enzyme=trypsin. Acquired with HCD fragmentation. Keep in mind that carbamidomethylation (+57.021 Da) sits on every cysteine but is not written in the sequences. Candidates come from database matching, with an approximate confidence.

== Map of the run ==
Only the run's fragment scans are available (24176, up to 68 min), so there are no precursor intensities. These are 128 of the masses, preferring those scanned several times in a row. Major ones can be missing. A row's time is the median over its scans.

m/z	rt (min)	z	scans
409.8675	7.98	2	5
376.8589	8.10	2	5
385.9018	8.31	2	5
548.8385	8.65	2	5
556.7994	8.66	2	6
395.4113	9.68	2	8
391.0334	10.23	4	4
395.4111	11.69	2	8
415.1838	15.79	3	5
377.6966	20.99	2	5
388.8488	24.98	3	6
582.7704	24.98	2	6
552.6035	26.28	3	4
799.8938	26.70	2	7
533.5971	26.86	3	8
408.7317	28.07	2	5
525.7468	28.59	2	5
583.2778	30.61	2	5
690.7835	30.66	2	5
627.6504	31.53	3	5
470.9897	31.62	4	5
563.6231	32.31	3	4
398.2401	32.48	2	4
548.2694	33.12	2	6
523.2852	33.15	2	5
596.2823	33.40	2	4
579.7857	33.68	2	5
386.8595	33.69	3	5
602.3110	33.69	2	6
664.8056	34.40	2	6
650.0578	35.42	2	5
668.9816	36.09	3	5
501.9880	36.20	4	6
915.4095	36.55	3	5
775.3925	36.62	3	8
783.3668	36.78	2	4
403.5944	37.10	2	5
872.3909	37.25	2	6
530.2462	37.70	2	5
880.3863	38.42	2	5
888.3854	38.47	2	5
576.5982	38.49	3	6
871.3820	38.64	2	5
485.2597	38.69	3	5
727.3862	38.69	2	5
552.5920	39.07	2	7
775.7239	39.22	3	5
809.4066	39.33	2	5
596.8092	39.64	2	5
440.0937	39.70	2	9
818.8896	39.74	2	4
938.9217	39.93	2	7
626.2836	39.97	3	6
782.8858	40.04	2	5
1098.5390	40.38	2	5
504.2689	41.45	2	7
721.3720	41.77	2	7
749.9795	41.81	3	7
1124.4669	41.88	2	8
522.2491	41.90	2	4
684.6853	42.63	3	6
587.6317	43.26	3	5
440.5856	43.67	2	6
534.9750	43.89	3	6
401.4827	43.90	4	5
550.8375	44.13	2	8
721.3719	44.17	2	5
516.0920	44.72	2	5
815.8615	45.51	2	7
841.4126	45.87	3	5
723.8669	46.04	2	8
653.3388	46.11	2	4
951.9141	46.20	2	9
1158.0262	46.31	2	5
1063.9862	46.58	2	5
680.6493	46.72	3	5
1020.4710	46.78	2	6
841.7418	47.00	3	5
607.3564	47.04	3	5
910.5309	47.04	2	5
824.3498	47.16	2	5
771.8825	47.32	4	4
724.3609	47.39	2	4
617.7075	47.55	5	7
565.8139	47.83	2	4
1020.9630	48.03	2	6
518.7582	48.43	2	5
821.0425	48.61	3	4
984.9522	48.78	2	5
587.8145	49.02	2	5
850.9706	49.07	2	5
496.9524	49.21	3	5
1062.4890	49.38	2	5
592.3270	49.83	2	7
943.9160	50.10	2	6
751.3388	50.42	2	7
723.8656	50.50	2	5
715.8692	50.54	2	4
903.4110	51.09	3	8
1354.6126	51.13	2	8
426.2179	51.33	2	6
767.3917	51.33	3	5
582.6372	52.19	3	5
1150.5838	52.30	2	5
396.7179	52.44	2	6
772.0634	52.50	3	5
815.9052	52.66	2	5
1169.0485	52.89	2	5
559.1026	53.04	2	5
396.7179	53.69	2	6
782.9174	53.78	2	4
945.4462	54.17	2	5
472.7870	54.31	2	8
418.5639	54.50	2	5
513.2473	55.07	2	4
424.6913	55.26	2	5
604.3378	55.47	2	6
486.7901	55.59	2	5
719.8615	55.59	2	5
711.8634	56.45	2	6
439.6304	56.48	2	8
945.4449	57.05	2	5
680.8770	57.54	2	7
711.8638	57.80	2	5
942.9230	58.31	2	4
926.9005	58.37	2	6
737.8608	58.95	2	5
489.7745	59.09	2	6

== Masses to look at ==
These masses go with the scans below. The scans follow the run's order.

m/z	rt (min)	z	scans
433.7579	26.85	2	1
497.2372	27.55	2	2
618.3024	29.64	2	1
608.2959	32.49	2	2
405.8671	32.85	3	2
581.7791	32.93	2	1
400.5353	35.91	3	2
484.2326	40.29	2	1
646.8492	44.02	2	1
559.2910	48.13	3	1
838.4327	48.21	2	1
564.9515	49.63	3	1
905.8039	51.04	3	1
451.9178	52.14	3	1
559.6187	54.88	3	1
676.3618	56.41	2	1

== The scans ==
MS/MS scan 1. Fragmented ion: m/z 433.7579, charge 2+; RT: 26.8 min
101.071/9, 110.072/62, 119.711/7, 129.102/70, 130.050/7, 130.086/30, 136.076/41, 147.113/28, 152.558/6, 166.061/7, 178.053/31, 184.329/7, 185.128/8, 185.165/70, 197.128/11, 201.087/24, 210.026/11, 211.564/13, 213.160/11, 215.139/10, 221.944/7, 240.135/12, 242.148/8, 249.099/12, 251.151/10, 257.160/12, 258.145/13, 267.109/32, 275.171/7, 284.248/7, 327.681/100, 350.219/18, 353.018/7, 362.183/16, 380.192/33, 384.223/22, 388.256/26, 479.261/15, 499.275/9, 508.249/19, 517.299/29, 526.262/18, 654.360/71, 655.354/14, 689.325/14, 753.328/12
Assigned peaks:
- y1, 147.11
- y2, 275.17
- y3, 388.26
- y4, 517.30
- y5, 654.36
- y5^2, 327.68
- y6^2, 384.22
- b2, 213.16
- b3, 350.22
- b4, 479.26
- b4^2, 240.14
- y1-18, 129.10
- y1-17, 130.09
- y2-18, 257.16
- y2-17, 258.15
- a2, 185.17
- internal LQ, 242.15
- internal HE-18, 249.10
- internal LH, 251.15
- internal HE, 267.11
- internal LHE-18, 362.18
- internal LHE, 380.19
- internal HELQ, 508.25
- Q immonium, 101.07
- H immonium, 110.07
Hits:
* VLHELQK 95%

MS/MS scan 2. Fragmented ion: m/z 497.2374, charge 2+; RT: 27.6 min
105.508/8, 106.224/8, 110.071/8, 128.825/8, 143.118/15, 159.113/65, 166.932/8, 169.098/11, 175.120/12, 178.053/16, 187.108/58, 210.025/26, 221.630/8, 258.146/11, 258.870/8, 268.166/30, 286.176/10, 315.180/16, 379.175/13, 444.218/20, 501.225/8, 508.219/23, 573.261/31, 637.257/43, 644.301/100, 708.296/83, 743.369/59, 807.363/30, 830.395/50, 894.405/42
Assigned peaks:
- y1, 175.12
- y3, 379.18
- y4, 508.22
- y5, 637.26
- y6, 708.30
- y7, 807.36
- y8, 894.41
- b2, 187.11
- b3, 286.18
- y3-64, 315.18
- y4-64, 444.22
- y5-64, 573.26
- y6-64, 644.30
- y7-64, 743.37
- y8-64, 830.40
- b2-18, 169.10
- b3-18, 268.17
- a2, 159.11
- internal SVA, 258.15
Hits:
* VSVAEEGM[+15.9949]R 99%

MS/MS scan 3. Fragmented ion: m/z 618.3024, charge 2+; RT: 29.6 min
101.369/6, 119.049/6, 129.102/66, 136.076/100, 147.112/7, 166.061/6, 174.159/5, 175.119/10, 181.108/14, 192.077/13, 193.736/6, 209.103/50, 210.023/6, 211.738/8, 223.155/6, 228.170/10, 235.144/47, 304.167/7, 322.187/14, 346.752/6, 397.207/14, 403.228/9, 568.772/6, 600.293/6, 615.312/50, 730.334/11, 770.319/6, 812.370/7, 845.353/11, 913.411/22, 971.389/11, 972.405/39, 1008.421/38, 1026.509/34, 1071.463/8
Assigned peaks:
- y1, 175.12
- y2, 304.17
- y3, 403.23
- y5, 615.31
- y6, 730.33
- y7, 845.35
- y8, 1008.42
- y9^2, 568.77
- b2, 228.17
- Y immonium, 136.08
Hits:
* VKYDDPDVER 90%

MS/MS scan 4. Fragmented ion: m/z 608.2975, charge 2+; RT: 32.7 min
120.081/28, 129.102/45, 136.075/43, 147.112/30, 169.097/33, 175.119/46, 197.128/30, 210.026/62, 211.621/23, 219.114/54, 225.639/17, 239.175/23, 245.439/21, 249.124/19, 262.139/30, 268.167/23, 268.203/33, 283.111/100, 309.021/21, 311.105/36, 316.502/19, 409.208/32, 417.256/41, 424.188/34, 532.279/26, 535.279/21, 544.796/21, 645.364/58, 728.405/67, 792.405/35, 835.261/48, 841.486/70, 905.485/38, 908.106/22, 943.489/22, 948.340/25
Assigned peaks:
- y1, 175.12
- y3, 417.26
- y4, 532.28
- y5, 645.36
- y6, 792.41
- y7, 905.49
- b2, 311.11
- b3, 424.19
- y6-64, 728.41
- y7-64, 841.49
- a2, 283.11
- Y immonium, 136.08
Hits:
* M[+15.9949]YLM[+15.9949]LDNKR 99%

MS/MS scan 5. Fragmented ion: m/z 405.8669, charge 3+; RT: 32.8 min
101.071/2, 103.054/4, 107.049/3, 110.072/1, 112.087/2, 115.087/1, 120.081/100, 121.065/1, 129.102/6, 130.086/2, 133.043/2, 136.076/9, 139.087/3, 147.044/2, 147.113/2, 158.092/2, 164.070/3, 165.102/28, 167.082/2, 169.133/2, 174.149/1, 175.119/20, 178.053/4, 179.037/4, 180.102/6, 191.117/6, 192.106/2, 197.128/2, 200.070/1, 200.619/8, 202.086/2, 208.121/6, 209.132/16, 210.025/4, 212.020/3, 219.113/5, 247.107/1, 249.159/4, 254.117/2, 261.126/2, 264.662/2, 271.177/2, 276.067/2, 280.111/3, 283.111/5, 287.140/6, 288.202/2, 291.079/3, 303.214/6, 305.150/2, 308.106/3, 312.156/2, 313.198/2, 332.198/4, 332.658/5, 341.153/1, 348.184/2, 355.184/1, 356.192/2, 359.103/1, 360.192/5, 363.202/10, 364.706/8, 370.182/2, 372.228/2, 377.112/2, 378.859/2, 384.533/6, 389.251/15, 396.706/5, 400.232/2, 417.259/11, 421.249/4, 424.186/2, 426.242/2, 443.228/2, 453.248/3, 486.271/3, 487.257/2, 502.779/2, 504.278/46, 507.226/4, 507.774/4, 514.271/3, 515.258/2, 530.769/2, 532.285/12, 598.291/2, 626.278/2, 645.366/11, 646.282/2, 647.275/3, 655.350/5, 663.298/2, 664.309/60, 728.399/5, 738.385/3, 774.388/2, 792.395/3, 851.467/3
The same neutral mass as scan 4, in a different charge state and at about the same time. Shared peaks include that scan's b3, y1, y3, y4, y5 and y6.
Assigned peaks:
- y1, 175.12
- y2, 303.21
- y3, 417.26
- y3^2, 209.13
- y4, 532.29
- y5, 645.37
- y6, 792.40
- y6^2, 396.71
- y7^2, 453.25
- b3, 424.19
- y1-17, 158.09
- y3-17, 400.23
- y3-17^2, 200.62
- y4-18, 514.27
- y4-17, 515.26
- y6-18, 774.39
- y6-64^2, 364.71
- y7-64^2, 421.25
- b2-64, 247.11
- b3-64, 360.19
- b4-64, 507.23
- a2, 283.11
- precursor-64^3, 384.53
- R-17 immonium, 112.09
- Y immonium, 136.08
Hits:
* M[+15.9949]YLM[+15.9949]LDNKR 99%

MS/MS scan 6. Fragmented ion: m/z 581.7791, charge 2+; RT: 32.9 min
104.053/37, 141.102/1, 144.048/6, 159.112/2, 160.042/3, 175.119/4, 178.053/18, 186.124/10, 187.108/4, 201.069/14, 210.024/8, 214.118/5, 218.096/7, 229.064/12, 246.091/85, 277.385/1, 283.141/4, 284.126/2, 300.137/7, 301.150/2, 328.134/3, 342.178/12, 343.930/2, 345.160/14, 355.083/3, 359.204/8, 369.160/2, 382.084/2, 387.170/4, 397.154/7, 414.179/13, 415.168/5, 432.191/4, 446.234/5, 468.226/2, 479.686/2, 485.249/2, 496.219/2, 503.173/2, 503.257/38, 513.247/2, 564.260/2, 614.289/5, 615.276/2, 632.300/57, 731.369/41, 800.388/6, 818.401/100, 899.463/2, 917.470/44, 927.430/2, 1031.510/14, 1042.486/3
Assigned peaks:
- y1, 175.12
- y3, 359.20
- y4, 446.23
- y5, 503.26
- y6, 632.30
- y7, 731.37
- y8, 818.40
- y9, 917.47
- y10, 1031.51
- b2, 246.09
- b3, 345.16
- b4, 432.19
- y3-17, 342.18
- y5-18, 485.25
- y6-18, 614.29
- y6-17, 615.28
- y8-18, 800.39
- y9-18, 899.46
- b2-17, 229.06
- b3-17, 328.13
- b4-18, 414.18
- b4-17, 415.17
- b5-18, 513.25
- a2, 218.10
- internal VS-28, 159.11
- internal NV-28, 186.12
- internal VS, 187.11
- internal NV, 214.12
- internal NVS-18, 283.14
- internal NVS, 301.15
- M immonium, 104.05
Hits:
* MNVSVEGSPSR 99%

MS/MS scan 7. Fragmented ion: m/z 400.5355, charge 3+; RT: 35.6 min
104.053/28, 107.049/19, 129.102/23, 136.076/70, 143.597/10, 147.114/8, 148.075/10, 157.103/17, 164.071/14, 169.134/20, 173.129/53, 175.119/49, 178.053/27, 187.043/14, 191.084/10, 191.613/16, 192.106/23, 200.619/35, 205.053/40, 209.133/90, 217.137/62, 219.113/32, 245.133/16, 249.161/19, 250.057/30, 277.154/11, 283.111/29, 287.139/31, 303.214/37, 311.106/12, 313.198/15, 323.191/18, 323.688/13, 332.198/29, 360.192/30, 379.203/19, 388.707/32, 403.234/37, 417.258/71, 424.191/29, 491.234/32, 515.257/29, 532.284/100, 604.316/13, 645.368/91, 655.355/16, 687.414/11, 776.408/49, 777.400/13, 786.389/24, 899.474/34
Compared with scan 5, the neutral mass is about 15.99 Da lighter. Shared peaks include that scan's b3, y1, y2, y3, y3^2, y4 and y5. Shifted by that mass, divided by the ion's charge: scan 5's y6 to 776.41, y6^2 to 388.71.
Assigned peaks:
- y1, 175.12
- y2, 303.21
- y3, 417.26
- y3^2, 209.13
- y4, 532.28
- y5, 645.37
- y5^2, 323.19
- y6, 776.41
- y6^2, 388.71
- b2, 311.11
- b3, 424.19
- y2-17^2, 143.60
- y3-17^2, 200.62
- y4-17, 515.26
- b3-64, 360.19
- b4-64, 491.23
- b5-64, 604.32
- a2, 283.11
- precursor-64^3, 379.20
- internal LM-28, 217.14
- internal LM, 245.13
- internal YL-28, 249.16
- internal YL, 277.15
- M immonium, 104.05
- Y immonium, 136.08
Hits:
* M[+15.9949]YLMLDNKR 99%

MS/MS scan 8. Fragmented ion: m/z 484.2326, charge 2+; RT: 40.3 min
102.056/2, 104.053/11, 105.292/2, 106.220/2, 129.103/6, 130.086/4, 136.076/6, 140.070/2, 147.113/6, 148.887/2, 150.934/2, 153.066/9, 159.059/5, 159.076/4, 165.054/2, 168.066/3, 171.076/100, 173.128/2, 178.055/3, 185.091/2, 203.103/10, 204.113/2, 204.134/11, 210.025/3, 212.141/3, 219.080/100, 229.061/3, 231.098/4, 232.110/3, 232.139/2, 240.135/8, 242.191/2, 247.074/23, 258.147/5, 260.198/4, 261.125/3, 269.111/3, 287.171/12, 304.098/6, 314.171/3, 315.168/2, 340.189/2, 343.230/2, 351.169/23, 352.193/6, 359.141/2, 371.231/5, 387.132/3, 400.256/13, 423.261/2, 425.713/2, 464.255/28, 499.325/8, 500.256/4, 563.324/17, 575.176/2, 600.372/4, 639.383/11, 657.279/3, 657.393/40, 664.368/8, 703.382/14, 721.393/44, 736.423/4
Assigned peaks:
- y1, 147.11
- y2, 204.13
- y3, 351.17
- y4, 464.26
- y5, 563.32
- y6, 664.37
- y7, 721.39
- b2, 247.07
- b3, 304.10
- y1-18, 129.10
- y1-17, 130.09
- y3-64, 287.17
- y4-64, 400.26
- y5-64, 499.33
- y6-64, 600.37
- y7-64, 657.39
- y7-18, 703.38
- y7-18^2, 352.19
- b2-18, 229.06
- b4-18, 387.13
- a2, 219.08
- internal GT, 159.08
- internal GTV-18, 240.14
- internal GTV, 258.15
- internal LM[+15.9949], 261.13
- internal GTVL, 371.23
- M immonium, 104.05
Hits:
* DMGTVLM[+15.9949]GK 99%

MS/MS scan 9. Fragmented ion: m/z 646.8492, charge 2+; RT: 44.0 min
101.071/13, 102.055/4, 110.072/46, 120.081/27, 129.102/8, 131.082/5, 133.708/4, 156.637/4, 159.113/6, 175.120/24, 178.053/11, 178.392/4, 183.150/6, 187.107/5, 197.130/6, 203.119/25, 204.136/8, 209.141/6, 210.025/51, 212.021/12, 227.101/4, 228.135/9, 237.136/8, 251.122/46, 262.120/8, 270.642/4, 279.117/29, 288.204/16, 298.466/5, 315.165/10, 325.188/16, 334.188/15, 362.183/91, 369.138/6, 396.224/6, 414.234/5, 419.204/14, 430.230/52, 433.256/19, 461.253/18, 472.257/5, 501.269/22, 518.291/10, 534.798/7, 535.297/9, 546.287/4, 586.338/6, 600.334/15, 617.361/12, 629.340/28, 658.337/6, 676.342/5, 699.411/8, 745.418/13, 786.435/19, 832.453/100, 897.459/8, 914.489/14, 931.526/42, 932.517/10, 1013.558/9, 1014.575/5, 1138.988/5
Assigned peaks:
- y1, 175.12
- y2, 288.20
- y4, 518.29
- y5, 617.36
- y6, 745.42
- y7, 832.45
- y8, 931.53
- y9^2, 534.80
- b3, 362.18
- b4, 461.25
- b6, 676.34
- y4-17, 501.27
- y5-17, 600.33
- y8-17, 914.49
- b6-18, 658.34
- a2, 197.13
- a3, 334.19
- a4, 433.26
- internal VS-28, 159.11
- internal VS, 187.11
- internal HV-28, 209.14
- internal QV, 228.14
- internal HV, 237.14
- internal VSQ, 315.17
- internal VSQV, 414.23
- Q immonium, 101.07
- E immonium, 102.06
- H immonium, 110.07
- y9^2+i, 535.30
Hits:
* [-17.0265]-QIHVSQVTELR 99%

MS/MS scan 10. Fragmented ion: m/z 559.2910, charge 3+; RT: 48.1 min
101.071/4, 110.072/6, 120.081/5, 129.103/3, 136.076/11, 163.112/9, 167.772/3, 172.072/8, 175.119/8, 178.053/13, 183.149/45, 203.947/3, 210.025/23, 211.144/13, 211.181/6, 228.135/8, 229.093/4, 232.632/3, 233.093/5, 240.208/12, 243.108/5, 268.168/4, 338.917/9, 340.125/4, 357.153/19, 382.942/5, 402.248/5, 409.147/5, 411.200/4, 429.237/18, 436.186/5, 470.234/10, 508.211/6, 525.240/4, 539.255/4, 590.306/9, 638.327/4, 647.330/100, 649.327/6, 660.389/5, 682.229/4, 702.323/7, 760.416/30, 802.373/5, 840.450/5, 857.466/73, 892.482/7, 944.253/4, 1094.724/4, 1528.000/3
Assigned peaks:
- y1, 175.12
- y3, 402.25
- y5, 590.31
- y6, 647.33
- y7, 760.42
- y8, 857.47
- y8^2, 429.24
- b2, 172.07
- b3, 229.09
- b4, 357.15
- b5, 470.23
- y8-17, 840.45
- b4-17, 340.13
- b7-18, 702.32
- b8-17, 802.37
- internal PI-28, 183.15
- internal PI, 211.14
- internal VQ, 228.14
- internal GGQ, 243.11
- internal PIG, 268.17
- Q immonium, 101.07
- Y immonium, 136.08
Hits:
* NGGQIYSVPIGGMVQR 99%

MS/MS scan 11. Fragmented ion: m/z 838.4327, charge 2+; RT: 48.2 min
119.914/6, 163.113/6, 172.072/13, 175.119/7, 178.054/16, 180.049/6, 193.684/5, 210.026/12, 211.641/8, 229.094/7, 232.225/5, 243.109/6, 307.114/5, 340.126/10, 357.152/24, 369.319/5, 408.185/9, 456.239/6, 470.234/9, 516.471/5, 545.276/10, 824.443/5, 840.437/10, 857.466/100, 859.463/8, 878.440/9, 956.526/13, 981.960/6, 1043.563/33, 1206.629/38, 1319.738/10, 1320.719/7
Same neutral mass as scan 10, at another charge and at about the same time. Recurring here: that scan's b2, b3, b4, b5, y1 and y8.
Assigned peaks:
- y1, 175.12
- y8, 857.47
- y9, 956.53
- y10, 1043.56
- y11, 1206.63
- b2, 172.07
- b3, 229.09
- b4, 357.15
- b5, 470.23
- y8-17, 840.44
- b4-17, 340.13
- internal GGQ, 243.11
Hits:
* NGGQIYSVPIGGMVQR 99%

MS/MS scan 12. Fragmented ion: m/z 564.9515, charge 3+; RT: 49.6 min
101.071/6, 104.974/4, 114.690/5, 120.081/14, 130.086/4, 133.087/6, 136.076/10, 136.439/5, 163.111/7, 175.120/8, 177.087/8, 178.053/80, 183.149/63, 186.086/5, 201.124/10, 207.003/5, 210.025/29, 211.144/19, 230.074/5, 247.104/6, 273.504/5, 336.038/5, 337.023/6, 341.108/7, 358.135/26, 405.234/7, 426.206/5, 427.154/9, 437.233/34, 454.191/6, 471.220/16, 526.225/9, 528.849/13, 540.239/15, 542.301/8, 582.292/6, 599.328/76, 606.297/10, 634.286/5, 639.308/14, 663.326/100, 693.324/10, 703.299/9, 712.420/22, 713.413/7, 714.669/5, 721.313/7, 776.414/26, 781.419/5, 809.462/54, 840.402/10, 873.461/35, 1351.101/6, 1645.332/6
Assigned peaks:
- y1, 175.12
- y5, 606.30
- y6, 663.33
- y7, 776.41
- y8, 873.46
- y8^2, 437.23
- b3, 230.07
- b4, 358.14
- b5, 471.22
- b6, 634.29
- b7, 721.31
- y5-64, 542.30
- y6-64, 599.33
- y8-64, 809.46
- y8-64^2, 405.23
- b4-17, 341.11
- b5-17, 454.19
- b7-18, 703.30
- a7, 693.32
- Q immonium, 101.07
- Y immonium, 136.08
Hits:
* N[+0.9840]GGQIYSVPIGGM[+15.9949]VQR 90%

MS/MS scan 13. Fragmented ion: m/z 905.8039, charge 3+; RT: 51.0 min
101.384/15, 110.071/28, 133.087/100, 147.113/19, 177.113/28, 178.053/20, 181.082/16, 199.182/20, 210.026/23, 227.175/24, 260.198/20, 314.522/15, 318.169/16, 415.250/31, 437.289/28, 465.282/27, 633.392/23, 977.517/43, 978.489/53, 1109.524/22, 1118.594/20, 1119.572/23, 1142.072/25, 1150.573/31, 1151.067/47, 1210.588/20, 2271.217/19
Assigned peaks: nothing assigned
Hits: no peptide assigned

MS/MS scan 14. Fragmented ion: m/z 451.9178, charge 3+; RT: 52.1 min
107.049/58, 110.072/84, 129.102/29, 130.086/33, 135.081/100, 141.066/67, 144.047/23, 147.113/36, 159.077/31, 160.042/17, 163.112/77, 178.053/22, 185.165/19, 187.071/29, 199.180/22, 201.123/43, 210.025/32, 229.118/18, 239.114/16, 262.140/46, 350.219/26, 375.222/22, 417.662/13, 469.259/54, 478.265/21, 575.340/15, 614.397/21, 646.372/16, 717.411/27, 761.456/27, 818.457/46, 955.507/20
Assigned peaks:
- y1, 147.11
- y2, 262.14
- y3, 375.22
- y5, 575.34
- y6, 646.37
- y7, 717.41
- y8, 818.46
- y9, 955.51
- y9^2, 478.27
- b2, 187.07
- y1-18, 129.10
- y1-17, 130.09
- y9-18^2, 469.26
- a2, 159.08
- internal SL, 201.12
- internal DL, 229.12
- internal HT, 239.11
- internal LVH, 350.22
- H immonium, 110.07
Hits:
* ADLVHTAASLLDK 99%

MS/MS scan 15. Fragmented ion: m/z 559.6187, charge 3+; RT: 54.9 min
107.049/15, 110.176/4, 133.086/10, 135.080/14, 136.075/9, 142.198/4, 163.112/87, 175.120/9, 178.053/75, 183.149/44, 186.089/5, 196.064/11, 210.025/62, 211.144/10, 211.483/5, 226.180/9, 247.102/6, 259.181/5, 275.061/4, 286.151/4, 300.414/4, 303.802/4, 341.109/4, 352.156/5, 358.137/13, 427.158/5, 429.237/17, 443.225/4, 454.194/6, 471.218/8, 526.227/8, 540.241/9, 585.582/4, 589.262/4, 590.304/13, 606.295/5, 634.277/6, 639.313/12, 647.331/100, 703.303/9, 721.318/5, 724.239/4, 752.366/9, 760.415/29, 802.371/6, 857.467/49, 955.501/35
Compared with scan 10, the neutral mass is about 0.98 Da heavier. The peaks in common include that scan's y1, y5, y6, y7, y8 and y8^2. Moved by the same mass: that scan's b4 to 358.14, b5 to 471.22.
Assigned peaks:
- y1, 175.12
- y5, 590.30
- y6, 647.33
- y7, 760.42
- y8, 857.47
- y8^2, 429.24
- b4, 358.14
- b5, 471.22
- b6, 634.28
- b7, 721.32
- y2-17, 286.15
- b4-17, 341.11
- b5-17, 454.19
- b7-18, 703.30
- b8-18, 802.37
- a5, 443.23
- Y immonium, 136.08
Hits:
* N[+0.9840]GGQIYSVPIGGMVQR 85%
* NGGQ[+0.9840]IYSVPIGGMVQR 5%

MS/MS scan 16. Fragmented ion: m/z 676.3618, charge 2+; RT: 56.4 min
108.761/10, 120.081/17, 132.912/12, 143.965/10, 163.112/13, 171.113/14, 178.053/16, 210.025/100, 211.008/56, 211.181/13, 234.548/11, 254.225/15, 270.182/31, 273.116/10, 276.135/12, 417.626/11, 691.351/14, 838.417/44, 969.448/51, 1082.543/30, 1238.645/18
Assigned peaks:
- y6, 691.35
- y7, 838.42
- y8, 969.45
- y9, 1082.54
- y11, 1238.65
- b2, 171.11
- b3, 270.18
- internal FQ, 276.14
- F immonium, 120.08
Hits:
* IGVIMFQSFGPR 99%

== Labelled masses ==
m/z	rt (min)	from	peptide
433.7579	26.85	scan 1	VLHELQK
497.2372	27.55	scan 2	VSVAEEGM[+15.9949]R
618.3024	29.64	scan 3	VKYDDPDVER
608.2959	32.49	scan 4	M[+15.9949]YLM[+15.9949]LDNKR
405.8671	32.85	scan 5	M[+15.9949]YLM[+15.9949]LDNKR
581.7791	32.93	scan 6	MNVSVEGSPSR
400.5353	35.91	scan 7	M[+15.9949]YLMLDNKR
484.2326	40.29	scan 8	DMGTVLM[+15.9949]GK
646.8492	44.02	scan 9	[-17.0265]-QIHVSQVTELR
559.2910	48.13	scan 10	NGGQIYSVPIGGMVQR
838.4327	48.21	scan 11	NGGQIYSVPIGGMVQR
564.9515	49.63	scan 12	N[+0.9840]GGQIYSVPIGGM[+15.9949]VQR
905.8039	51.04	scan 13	unassigned
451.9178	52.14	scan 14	ADLVHTAASLLDK
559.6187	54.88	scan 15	N[+0.9840]GGQIYSVPIGGMVQR (site uncertain)
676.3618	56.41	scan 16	IGVIMFQSFGPR